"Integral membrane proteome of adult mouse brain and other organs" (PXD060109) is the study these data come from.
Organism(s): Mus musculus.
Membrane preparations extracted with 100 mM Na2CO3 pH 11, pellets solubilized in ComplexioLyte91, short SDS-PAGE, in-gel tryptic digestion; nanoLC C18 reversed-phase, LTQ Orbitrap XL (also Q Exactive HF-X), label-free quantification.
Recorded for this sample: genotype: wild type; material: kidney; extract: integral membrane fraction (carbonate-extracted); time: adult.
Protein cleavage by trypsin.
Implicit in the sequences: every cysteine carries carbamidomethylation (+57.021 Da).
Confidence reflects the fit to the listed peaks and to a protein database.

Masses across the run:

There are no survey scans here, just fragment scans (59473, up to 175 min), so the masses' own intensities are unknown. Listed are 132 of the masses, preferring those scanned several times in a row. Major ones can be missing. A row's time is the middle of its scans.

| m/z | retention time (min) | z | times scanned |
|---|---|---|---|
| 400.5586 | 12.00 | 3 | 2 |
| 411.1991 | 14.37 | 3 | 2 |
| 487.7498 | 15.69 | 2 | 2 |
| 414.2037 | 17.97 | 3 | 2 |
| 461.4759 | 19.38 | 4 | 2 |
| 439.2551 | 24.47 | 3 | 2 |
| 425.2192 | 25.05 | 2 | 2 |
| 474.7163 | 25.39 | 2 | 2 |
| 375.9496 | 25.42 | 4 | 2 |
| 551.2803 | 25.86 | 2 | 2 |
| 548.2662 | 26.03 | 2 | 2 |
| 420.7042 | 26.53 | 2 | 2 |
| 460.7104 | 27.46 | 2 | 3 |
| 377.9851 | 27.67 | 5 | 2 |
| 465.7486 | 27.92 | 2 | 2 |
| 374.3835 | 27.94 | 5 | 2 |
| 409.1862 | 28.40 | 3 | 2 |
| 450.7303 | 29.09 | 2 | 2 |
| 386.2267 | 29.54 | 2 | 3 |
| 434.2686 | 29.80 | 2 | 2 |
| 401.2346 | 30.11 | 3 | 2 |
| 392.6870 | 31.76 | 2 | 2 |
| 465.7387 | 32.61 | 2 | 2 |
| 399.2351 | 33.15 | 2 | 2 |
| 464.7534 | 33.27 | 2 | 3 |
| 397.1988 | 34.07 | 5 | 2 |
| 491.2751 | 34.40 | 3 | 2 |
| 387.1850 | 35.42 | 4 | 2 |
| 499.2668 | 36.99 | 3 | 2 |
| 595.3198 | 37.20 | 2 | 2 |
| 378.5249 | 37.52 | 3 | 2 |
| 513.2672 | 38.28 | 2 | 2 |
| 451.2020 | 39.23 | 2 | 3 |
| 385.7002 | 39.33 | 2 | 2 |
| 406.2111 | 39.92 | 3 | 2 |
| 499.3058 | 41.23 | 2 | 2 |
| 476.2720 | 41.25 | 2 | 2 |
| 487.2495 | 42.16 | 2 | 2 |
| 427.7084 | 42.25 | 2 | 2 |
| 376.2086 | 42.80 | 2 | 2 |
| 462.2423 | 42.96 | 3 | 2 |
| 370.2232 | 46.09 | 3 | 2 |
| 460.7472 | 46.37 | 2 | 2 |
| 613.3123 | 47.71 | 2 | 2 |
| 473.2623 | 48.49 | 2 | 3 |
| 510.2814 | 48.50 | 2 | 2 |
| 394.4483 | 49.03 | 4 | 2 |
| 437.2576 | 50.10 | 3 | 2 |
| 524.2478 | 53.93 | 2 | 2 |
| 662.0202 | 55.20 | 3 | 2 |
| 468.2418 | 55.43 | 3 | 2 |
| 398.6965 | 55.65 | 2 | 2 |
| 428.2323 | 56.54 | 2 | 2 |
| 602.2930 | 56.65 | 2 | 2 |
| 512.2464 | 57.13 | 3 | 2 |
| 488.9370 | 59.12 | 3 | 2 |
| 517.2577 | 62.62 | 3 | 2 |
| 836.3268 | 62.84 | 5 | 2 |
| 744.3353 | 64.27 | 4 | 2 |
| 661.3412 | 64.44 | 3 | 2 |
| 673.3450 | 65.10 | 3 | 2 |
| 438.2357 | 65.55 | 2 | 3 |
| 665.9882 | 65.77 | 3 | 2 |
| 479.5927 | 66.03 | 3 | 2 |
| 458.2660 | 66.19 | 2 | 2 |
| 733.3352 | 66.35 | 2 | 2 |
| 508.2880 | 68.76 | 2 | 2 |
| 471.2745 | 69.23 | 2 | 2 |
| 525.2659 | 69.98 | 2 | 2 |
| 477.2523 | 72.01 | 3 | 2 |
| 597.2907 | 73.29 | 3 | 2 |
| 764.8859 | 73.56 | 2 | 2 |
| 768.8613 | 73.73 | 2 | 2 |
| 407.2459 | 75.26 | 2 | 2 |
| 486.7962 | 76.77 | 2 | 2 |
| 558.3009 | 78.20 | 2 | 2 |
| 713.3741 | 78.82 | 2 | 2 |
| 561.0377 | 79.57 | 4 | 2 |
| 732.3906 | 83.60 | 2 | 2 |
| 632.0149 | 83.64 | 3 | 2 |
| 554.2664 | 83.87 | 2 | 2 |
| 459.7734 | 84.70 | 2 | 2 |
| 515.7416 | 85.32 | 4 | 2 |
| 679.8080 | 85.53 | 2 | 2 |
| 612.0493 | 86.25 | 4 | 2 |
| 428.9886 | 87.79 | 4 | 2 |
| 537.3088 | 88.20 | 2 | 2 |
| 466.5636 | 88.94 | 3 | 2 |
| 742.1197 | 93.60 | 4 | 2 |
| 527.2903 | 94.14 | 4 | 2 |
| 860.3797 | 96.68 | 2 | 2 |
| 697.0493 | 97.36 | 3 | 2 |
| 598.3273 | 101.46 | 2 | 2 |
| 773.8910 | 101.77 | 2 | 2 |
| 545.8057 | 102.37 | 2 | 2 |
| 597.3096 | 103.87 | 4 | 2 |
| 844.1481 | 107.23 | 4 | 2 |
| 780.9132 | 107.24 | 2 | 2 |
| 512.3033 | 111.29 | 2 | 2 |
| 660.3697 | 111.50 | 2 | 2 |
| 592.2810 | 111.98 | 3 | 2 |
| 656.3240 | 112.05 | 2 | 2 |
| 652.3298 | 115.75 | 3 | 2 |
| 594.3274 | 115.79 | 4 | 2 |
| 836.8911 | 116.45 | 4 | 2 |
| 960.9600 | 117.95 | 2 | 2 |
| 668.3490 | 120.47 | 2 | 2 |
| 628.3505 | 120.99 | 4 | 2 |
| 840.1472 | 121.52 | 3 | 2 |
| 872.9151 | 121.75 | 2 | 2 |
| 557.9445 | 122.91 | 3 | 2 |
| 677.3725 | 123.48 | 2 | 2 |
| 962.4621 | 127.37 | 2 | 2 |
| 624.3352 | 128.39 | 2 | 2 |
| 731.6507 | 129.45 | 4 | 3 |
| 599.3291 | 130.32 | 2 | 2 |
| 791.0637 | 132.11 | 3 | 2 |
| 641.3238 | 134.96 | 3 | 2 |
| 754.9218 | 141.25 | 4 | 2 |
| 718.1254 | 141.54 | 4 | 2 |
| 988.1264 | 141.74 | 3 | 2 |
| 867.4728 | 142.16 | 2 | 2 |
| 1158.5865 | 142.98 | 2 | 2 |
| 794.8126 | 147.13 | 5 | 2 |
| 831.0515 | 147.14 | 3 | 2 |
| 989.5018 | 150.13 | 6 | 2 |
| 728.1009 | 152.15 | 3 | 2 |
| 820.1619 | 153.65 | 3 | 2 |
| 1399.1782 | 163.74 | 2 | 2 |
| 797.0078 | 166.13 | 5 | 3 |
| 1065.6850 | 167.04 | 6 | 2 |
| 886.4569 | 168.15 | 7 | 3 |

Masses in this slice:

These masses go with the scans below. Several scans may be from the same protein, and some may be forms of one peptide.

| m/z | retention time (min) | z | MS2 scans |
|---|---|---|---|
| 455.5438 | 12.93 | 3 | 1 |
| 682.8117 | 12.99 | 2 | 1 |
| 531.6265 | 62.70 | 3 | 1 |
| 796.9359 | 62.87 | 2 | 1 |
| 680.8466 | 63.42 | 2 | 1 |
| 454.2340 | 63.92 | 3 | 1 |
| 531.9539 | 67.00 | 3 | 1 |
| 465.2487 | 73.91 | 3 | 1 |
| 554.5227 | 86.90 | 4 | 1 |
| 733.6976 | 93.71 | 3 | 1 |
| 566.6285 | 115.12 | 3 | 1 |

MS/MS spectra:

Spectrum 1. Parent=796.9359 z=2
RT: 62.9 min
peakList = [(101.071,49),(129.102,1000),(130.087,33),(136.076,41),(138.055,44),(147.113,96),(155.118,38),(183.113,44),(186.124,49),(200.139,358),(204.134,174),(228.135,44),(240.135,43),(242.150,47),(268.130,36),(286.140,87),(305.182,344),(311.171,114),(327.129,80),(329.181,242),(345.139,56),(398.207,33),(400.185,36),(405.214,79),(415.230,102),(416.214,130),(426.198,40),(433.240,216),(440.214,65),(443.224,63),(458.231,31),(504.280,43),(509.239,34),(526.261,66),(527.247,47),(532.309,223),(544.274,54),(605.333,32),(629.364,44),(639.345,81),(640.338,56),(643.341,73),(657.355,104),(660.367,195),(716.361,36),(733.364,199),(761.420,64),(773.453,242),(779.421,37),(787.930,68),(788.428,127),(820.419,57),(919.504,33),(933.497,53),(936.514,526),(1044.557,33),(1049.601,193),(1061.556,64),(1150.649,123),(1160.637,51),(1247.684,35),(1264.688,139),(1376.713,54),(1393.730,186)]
What each peak is: 147.113 is y1+ +K; 204.134 is y2+ +G; 305.182 is y3+ +T; 433.240 is y4+ +Q; 532.309 is y5+ +V; 660.367 is y6+ +Q; 773.453 is y7+ +L; 936.514 is y8+ +Y; 1049.601 is y9+ +I; 1150.649 is y10+ +T; 1264.688 is y11+ +N; 1393.730 is y12+ +E; 761.420 is y13++ +K; 200.139 is b2+ +AK; 329.181 is b3+ +E; 443.224 is b4+ +N; 544.274 is b5+ +T; 657.355 is b6+ +I; 820.419 is b7+ +Y; 933.497 is b8+ +L; 1061.556 is b9+ +Q; 1160.637 is b10+ +V; 129.102 is y1-H2O+; 130.087 is y1-NH3+; 186.124 is y2-H2O+; 415.230 is y4-H2O+; 416.214 is y4-NH3+; 643.341 is y6-NH3+; 1376.713 is y12-NH3+; 183.113 is b2-NH3+; 311.171 is b3-H2O+; 426.198 is b4-NH3+; 526.261 is b5-H2O+; 527.247 is b5-NH3+; 639.345 is b6-H2O+; 629.364 is a6+; 787.930 is p-H2O++; 788.428 is p-NH3++; 228.135 is internal QV; 242.150 is internal LQ; 327.129 is internal ENT-H2O; 345.139 is internal ENT; 405.214 is internal YLQ; 504.280 is internal YLQV; 101.071 is imm Q; 136.076 is imm Y
Candidates, best first: {"AKENTIYLQVQTGK": "very strong"}
Source protein: Solute carrier family 22 member 1 (Slc22a1, O08966)

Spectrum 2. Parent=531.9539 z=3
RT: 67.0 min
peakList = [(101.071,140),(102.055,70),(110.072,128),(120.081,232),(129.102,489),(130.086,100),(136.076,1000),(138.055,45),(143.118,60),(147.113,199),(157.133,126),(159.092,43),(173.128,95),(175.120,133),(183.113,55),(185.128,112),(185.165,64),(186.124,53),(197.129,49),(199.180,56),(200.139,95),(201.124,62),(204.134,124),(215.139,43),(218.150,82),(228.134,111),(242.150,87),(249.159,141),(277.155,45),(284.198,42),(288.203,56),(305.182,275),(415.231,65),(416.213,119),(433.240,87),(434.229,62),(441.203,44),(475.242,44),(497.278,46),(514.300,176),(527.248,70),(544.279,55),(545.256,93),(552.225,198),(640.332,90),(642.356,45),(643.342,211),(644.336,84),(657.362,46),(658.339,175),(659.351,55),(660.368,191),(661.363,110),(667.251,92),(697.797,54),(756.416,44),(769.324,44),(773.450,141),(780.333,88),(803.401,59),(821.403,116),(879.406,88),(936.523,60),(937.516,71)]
Compared with scan 1, this peptide measures about 0.98 Da heavier. Shared peaks include scan 1's b2+, y1+, y2+, y3+, y4+, y6+ and y7+. Moved by the same mass: that scan's b5+ to 545.256, b6+ to 658.339, b7+ to 821.403.
What each peak is: 147.113 is y1+ +K; 204.134 is y2+ +G; 305.182 is y3+ +T; 433.240 is y4+ +Q; 660.368 is y6+ +QV; 773.450 is y7+ +L; 200.139 is b2+ +AK; 545.256 is b5+ +EN[Deamidated]T; 658.339 is b6+ +I; 821.403 is b7+ +Y; 129.102 is y1-H2O+; 130.086 is y1-NH3+; 186.124 is y2-H2O+; 415.231 is y4-H2O+; 416.213 is y4-NH3+; 514.300 is y5-H2O+; 642.356 is y6-H2O+; 643.342 is y6-NH3+; 183.113 is b2-NH3+; 527.248 is b5-H2O+; 640.332 is b6-H2O+; 197.129 is internal TI-H2O; 215.139 is internal TI; 228.134 is internal QV; 242.150 is internal LQ; 249.159 is internal IY-CO; 277.155 is internal IY; 101.071 is imm Q; 102.055 is imm E; 136.076 is imm Y
Candidates, best first: {"AKEN[Deamidated]TIYLQVQTGK": "strong"}
Source protein: Solute carrier family 22 member 1 (Slc22a1, O08966)

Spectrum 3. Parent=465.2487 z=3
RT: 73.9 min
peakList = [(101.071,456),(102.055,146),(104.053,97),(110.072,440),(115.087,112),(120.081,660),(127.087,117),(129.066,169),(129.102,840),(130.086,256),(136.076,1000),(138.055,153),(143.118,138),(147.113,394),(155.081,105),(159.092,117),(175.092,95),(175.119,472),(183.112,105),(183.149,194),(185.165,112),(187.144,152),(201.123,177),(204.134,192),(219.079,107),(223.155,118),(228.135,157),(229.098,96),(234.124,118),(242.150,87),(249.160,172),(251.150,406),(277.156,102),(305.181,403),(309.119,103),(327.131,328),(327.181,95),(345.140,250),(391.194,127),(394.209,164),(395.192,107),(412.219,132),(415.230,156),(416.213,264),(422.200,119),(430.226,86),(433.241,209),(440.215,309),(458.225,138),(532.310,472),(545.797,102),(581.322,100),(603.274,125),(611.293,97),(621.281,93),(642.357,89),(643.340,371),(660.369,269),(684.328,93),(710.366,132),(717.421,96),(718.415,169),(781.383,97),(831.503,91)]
Relative to scan 1, this peptide measures about 199.13 Da lighter. The peaks in common include that scan's y1+, y2+, y3+, y4+, y5+ and y6+. Moved by the same mass: that scan's b5+ to 345.140 (b3+ here), b6+ to 458.225 (b4+ here), b7+ to 621.281 (b5+ here).
What each peak is: 147.113 is y1+ +K; 204.134 is y2+ +G; 305.181 is y3+ +T; 433.241 is y4+ +Q; 532.310 is y5+ +V; 660.369 is y6+ +Q; 345.140 is b3+ +ENT; 458.225 is b4+ +I; 621.281 is b5+ +Y; 129.102 is y1-H2O+; 130.086 is y1-NH3+; 415.230 is y4-H2O+; 416.213 is y4-NH3+; 642.357 is y6-H2O+; 643.340 is y6-NH3+; 327.131 is b3-H2O+; 440.215 is b4-H2O+; 603.274 is b5-H2O+; 102.055 is a1+; 430.226 is a4+; 228.135 is internal QV; 242.150 is internal LQ; 249.160 is internal IY-CO; 277.156 is internal IY; 101.071 is imm Q; 136.076 is imm Y
Candidates, best first: {"ENTIYLQVQTGK": "very strong"}
Source protein: Solute carrier family 22 member 1 (Slc22a1, O08966)

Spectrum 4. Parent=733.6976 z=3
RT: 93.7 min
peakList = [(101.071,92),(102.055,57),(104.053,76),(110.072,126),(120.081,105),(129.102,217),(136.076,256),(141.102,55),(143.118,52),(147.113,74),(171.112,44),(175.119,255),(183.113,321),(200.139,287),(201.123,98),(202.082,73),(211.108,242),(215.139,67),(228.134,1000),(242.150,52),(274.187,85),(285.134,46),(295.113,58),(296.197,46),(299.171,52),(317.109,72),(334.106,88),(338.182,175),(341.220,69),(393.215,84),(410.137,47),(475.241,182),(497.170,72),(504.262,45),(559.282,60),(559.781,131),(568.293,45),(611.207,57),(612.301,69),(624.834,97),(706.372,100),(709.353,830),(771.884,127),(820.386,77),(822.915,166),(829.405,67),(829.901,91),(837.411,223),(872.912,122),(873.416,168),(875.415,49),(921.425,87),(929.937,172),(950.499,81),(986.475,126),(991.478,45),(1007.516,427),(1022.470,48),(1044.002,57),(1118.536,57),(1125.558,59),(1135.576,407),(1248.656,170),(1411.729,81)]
What each peak is: 175.119 is y1+ +R; 338.182 is y2+ +Y; 475.241 is y3+ +H; 612.301 is y4+ +H; 709.353 is y5+ +P; 837.411 is y6+ +Q; 950.499 is y7+ +L; 1007.516 is y8+ +G; 504.262 is y8++; 1135.576 is y9+ +Q; 568.293 is y9++; 1248.656 is y10+ +I; 624.834 is y10++; 1411.729 is y11+ +Y; 706.372 is y11++; 771.884 is y12++ +M; 829.405 is y13++ +D; 872.912 is y14++ +S; 929.937 is y15++ +N; 986.475 is y16++ +L; 228.134 is b2+ +LN; 341.220 is b3+ +L; 820.386 is y6-NH3+; 559.781 is y9-NH3++; 921.425 is y15-NH3++; 211.108 is b2-NH3+; 200.139 is a2+; 143.118 is internal GL-CO; 171.112 is internal GL; 202.082 is internal NS; 242.150 is internal IQ; 295.113 is internal MY; 299.171 is internal IQG; 317.109 is internal NSD; 334.106 is internal SDM; 410.137 is internal DMY; 497.170 is internal SDMY; 101.071 is imm Q; 104.053 is imm M; 110.072 is imm H; 136.076 is imm Y; 829.901 is y13++ isotope; 873.416 is y14++ isotope
Candidates, best first: {"LNLNSDMYIQGLQPHHYR": "very strong"}
Source protein: Carbonic anhydrase 12 (Ca12, Q8CI85)

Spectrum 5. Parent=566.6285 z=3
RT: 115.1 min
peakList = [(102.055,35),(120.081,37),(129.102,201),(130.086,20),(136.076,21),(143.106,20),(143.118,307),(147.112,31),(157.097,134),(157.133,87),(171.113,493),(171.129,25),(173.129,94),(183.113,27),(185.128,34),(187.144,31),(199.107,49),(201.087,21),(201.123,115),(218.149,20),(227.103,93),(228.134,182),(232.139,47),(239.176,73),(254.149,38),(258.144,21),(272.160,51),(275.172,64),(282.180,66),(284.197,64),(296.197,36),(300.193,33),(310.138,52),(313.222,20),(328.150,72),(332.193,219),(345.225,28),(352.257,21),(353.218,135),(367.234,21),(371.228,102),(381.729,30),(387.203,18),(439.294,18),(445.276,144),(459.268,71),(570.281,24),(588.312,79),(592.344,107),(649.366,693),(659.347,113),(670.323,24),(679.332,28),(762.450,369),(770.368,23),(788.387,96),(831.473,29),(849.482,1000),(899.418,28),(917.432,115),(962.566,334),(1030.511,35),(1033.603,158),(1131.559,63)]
What each peak is: 232.139 is y2+ +GR; 345.225 is y3+ +L; 459.268 is y4+ +N; 588.312 is y5+ +E; 659.347 is y6+ +A; 788.387 is y7+ +E; 917.432 is y8+ +E; 1030.511 is y9+ +I; 1131.559 is y10+ +T; 679.332 is y12++ +PE; 157.097 is b2+ +GV; 228.134 is b3+ +A; 899.418 is y8-H2O+; 670.323 is y12-H2O++; 129.102 is a2+; 102.055 is imm E
Candidates, best first: {"GVALPETIEEAENLGR": "very strong"}
Source protein: Solute carrier family 22 member 1 (Slc22a1, O08966)
Likely co-fragmented peptide: VAISLGFLGGAK [z=2] - 147.112 is y1+; 171.113 is b2+; 218.149 is y2+; 275.172 is y3+; 284.197 is b3+; 332.193 is y4+; 371.228 is b4+; 445.276 is y5+; 592.344 is y6+; 649.366 is y7+; 762.450 is y8+; 849.482 is y9+; 962.566 is y10+; 1033.603 is y11+

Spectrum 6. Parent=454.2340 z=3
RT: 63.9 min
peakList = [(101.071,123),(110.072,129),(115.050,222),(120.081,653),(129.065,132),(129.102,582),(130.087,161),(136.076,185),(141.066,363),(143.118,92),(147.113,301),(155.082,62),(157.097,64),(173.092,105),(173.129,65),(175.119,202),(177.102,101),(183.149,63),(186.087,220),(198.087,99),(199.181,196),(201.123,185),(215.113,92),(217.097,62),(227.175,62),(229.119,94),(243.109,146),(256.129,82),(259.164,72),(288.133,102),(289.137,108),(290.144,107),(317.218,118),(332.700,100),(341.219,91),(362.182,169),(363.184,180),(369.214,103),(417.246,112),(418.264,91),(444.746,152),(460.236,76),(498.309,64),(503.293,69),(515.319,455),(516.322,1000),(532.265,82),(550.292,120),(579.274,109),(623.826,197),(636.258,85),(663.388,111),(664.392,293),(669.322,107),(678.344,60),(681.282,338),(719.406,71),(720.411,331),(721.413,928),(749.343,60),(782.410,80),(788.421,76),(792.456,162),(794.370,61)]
What each peak is: 175.119 is y1+ +R; 532.265 is y4+ +WGN; 669.322 is y5+ +H; 782.410 is y6+ +L; 460.236 is y7++ +H; 290.144 is b5++; 173.092 is a2+; 101.071 is imm Q; 110.072 is imm H
Candidates, best first: {"AEQLHLHWGNR": "strong"}
Source protein: Carbonic anhydrase 12 (Ca12, Q8CI85)
Likely co-fragmented peptide: GGAGFPTGLK [z=2] - 115.050 is b2+; 147.113 is y1+; 186.087 is b3+; 243.109 is b4+; 317.218 is y3+; 418.264 is y4+; 515.319 is y5+; 719.406 is y7+

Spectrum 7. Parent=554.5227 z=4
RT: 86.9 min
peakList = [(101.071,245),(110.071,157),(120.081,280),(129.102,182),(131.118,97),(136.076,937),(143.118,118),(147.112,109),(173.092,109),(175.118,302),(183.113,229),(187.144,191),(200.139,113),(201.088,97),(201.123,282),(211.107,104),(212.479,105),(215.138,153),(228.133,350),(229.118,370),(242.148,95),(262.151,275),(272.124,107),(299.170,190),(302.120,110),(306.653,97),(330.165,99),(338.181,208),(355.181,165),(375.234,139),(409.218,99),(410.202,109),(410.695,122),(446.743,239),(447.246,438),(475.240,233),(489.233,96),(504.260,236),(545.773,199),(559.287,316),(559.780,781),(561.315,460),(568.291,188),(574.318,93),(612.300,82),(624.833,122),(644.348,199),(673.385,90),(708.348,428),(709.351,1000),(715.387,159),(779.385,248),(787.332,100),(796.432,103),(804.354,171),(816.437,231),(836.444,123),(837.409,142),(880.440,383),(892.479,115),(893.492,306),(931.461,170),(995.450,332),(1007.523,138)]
Against scan 4, this peptide measures about 15.99 Da heavier. Recurring here: that scan's y3+, y4+, y5+, y6+, y8+, y8++, y9++ and y10++.
What each peak is: 175.118 is y1+ +R; 338.181 is y2+ +Y; 475.240 is y3+ +H; 612.300 is y4+ +H; 306.653 is y4++; 709.351 is y5+ +P; 355.181 is y5++; 837.409 is y6+ +Q; 1007.523 is y8+ +GL; 504.260 is y8++; 568.291 is y9++ +Q; 624.833 is y10++ +I; 228.133 is b2+ +LN; 804.354 is b7+; 410.695 is y6-NH3++; 559.780 is y9-NH3++; 211.107 is b2-NH3+; 787.332 is b7-NH3+; 200.139 is a2+; 242.148 is internal IQ; 299.170 is internal IQG; 101.071 is imm Q; 110.071 is imm H; 136.076 is imm Y
Candidates, best first: {"LNLNSDM[Oxidation]YIQGLQPHHYR": "very strong"}
Source protein: Carbonic anhydrase 12 (Ca12, Q8CI85)
Likely co-fragmented peptide: LDTAM[Oxidation]WLSR [z=2] - 229.118 is b2+; 262.151 is y2+; 330.165 is b3+; 375.234 is y3+; 561.315 is y4+; 708.348 is y5+; 779.385 is y6+

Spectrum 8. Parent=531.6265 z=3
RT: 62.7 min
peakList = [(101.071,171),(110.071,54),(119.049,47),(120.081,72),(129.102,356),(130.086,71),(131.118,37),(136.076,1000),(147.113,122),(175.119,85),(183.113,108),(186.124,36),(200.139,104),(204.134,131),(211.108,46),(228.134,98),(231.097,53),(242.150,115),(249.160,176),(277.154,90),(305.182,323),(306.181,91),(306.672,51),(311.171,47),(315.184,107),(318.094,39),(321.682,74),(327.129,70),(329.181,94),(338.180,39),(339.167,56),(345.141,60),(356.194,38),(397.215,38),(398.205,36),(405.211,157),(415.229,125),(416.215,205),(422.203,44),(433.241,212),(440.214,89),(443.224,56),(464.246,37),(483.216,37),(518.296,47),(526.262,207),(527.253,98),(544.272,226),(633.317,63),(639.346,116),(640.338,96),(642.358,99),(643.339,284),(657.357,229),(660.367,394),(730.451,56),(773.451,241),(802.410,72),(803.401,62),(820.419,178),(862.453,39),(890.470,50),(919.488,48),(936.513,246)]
The same neutral mass as scan 1, at another charge and at about the same time. Shared peaks include scan 1's b7+, y1+, y2+, y3+, y4+, y6+, y7+ and y8+.
What each peak is: 147.113 is y1+ +K; 204.134 is y2+ +G; 305.182 is y3+ +T; 433.241 is y4+ +Q; 660.367 is y6+ +QV; 773.451 is y7+ +L; 936.513 is y8+ +Y; 200.139 is b2+ +AK; 329.181 is b3+ +E; 443.224 is b4+ +N; 544.272 is b5+ +T; 657.357 is b6+ +I; 820.419 is b7+ +Y; 129.102 is y1-H2O+; 130.086 is y1-NH3+; 186.124 is y2-H2O+; 415.229 is y4-H2O+; 416.215 is y4-NH3+; 642.358 is y6-H2O+; 643.339 is y6-NH3+; 321.682 is y6-H2O++; 919.488 is y8-NH3+; 183.113 is b2-NH3+; 311.171 is b3-H2O+; 526.262 is b5-H2O+; 639.346 is b6-H2O+; 802.410 is b7-H2O+; 803.401 is b7-NH3+; 228.134 is internal QV; 242.150 is internal LQ; 249.160 is internal IY-CO; 277.154 is internal IY; 327.129 is internal ENT-H2O; 345.141 is internal ENT; 356.194 is internal QVQ; 405.211 is internal YLQ; 518.296 is internal IYLQ; 101.071 is imm Q; 136.076 is imm Y
Candidates, best first: {"AKENTIYLQVQTGK": "very strong"}
Source protein: Solute carrier family 22 member 1 (Slc22a1, O08966)

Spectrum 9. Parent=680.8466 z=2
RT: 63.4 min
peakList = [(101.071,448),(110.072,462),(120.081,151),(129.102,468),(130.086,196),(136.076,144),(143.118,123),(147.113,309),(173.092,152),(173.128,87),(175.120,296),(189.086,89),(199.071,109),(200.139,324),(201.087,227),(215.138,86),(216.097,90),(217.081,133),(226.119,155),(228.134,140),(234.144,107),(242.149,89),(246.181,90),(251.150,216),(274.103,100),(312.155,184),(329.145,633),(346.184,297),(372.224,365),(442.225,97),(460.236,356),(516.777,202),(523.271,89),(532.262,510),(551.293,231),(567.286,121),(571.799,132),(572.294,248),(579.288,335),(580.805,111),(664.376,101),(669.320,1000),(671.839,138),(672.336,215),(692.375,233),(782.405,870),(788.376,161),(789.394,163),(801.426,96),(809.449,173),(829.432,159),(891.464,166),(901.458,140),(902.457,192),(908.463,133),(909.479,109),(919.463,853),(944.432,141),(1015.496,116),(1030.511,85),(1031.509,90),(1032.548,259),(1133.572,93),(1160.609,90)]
Same neutral mass as scan 6, in a different charge state. Shared peaks include scan 6's y1+, y4+, y5+, y6+ and y7++.
What each peak is: 175.120 is y1+ +R; 346.184 is y3+ +GN; 532.262 is y4+ +W; 669.320 is y5+ +H; 782.405 is y6+ +L; 919.463 is y7+ +H; 460.236 is y7++; 1032.548 is y8+ +L; 516.777 is y8++; 1160.609 is y9+ +Q; 580.805 is y9++; 201.087 is b2+ +AE; 329.145 is b3+ +Q; 442.225 is b4+ +L; 579.288 is b5+ +H; 692.375 is b6+ +L; 829.432 is b7+ +H; 572.294 is y9-NH3++; 173.092 is a2+; 551.293 is a5+; 664.376 is a6+; 671.839 is p-H2O++; 672.336 is p-NH3++; 242.149 is internal QL; 251.150 is internal LH; 101.071 is imm Q; 110.072 is imm H
Candidates, best first: {"AEQLHLHWGNR": "very strong"}
Source protein: Carbonic anhydrase 12 (Ca12, Q8CI85)

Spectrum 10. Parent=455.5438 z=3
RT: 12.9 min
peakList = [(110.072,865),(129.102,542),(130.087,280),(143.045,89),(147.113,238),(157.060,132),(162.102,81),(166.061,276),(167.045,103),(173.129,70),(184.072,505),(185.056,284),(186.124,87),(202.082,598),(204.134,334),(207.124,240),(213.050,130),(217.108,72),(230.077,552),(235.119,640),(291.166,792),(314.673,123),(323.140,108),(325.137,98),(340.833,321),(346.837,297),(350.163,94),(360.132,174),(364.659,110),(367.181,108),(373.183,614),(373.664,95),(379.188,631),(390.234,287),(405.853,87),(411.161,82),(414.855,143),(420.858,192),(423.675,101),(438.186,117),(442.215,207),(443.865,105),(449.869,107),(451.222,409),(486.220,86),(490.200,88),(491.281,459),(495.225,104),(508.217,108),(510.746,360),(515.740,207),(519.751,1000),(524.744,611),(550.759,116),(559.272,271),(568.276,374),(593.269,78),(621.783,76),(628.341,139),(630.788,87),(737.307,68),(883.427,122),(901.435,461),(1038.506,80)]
What each peak is: 147.113 is y1+ +K; 204.134 is y2+ +G; 291.166 is y3+ +S; 390.234 is y4+ +V; 491.281 is y5+ +T; 628.341 is y6+ +H; 314.673 is y6++; 901.435 is y9+ +GSE; 451.222 is y9++; 519.751 is y10++ +H; 346.837 is y10+++; 568.276 is y11++ +P; 379.188 is y11+++; 230.077 is b2+ +ND; 129.102 is y1-H2O+; 130.087 is y1-NH3+; 186.124 is y2-H2O+; 883.427 is y9-H2O+; 442.215 is y9-H2O++; 510.746 is y10-H2O++; 559.272 is y11-H2O++; 213.050 is b2-NH3+; 202.082 is a2+; 449.869 is p-NH3+++; 207.124 is internal PH-CO; 235.119 is internal PH; 411.161 is internal HGSE; 508.217 is internal PHGSE; 110.072 is imm H
Candidates, best first: {"NDPHGSEHTVSGK": "very strong"}
Source protein: Carbonic anhydrase 12 (Ca12, Q8CI85)

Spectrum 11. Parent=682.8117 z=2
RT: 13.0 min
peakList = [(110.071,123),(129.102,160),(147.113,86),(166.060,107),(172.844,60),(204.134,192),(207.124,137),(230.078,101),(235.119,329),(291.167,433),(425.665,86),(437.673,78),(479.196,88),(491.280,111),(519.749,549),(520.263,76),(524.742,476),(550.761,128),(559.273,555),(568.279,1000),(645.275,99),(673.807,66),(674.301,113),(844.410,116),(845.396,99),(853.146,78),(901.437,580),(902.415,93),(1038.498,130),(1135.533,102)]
The same neutral mass as scan 10, at another charge and at about the same time. Recurring here: scan 10's b2+, y1+, y2+, y3+, y5+, y9+, y10++ and y11++.
What each peak is: 147.113 is y1+ +K; 204.134 is y2+ +G; 291.167 is y3+ +S; 491.280 is y5+ +TV; 844.410 is y8+ +SEH; 901.437 is y9+ +G; 1038.498 is y10+ +H; 519.749 is y10++; 1135.533 is y11+ +P; 568.279 is y11++; 230.078 is b2+ +ND; 437.673 is b8++; 129.102 is y1-H2O+; 559.273 is y11-H2O++; 479.196 is b9-H2O++; 673.807 is p-H2O++; 674.301 is p-NH3++; 207.124 is internal PH-CO; 235.119 is internal PH; 645.275 is internal PHGSEH; 110.071 is imm H
Candidates, best first: {"NDPHGSEHTVSGK": "very strong"}
Source protein: Carbonic anhydrase 12 (Ca12, Q8CI85)

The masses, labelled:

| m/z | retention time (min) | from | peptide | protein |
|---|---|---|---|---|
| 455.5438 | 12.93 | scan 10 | NDPHGSEHTVSGK | Ca12 |
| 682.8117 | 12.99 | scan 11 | NDPHGSEHTVSGK | Ca12 |
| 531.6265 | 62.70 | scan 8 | AKENTIYLQVQTGK | Slc22a1 |
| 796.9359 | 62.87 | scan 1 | AKENTIYLQVQTGK | Slc22a1 |
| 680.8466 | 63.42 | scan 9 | AEQLHLHWGNR | Ca12 |
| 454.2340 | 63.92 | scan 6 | AEQLHLHWGNR | Ca12 |
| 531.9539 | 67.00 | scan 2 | AKEN[Deamidated]TIYLQVQTGK | Slc22a1 |
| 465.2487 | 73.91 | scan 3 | ENTIYLQVQTGK | Slc22a1 |
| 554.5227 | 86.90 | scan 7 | LNLNSDM[Oxidation]YIQGLQPHHYR | Ca12 |
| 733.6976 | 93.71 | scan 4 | LNLNSDMYIQGLQPHHYR | Ca12 |
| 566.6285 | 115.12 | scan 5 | GVALPETIEEAENLGR | Slc22a1 |

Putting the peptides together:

- Scans 1, 2, 3, 5 and 8: 3 peptides of Solute carrier family 22 member 1 (Slc22a1, O08966). These scans cover residues 519-534 and 539-552 of its 556 residues.
- Scans 4, 6, 7, 9, 10 and 11: 3 peptides of Carbonic anhydrase 12 (Ca12, Q8CI85). These scans cover residues 98-139 of its 354 residues.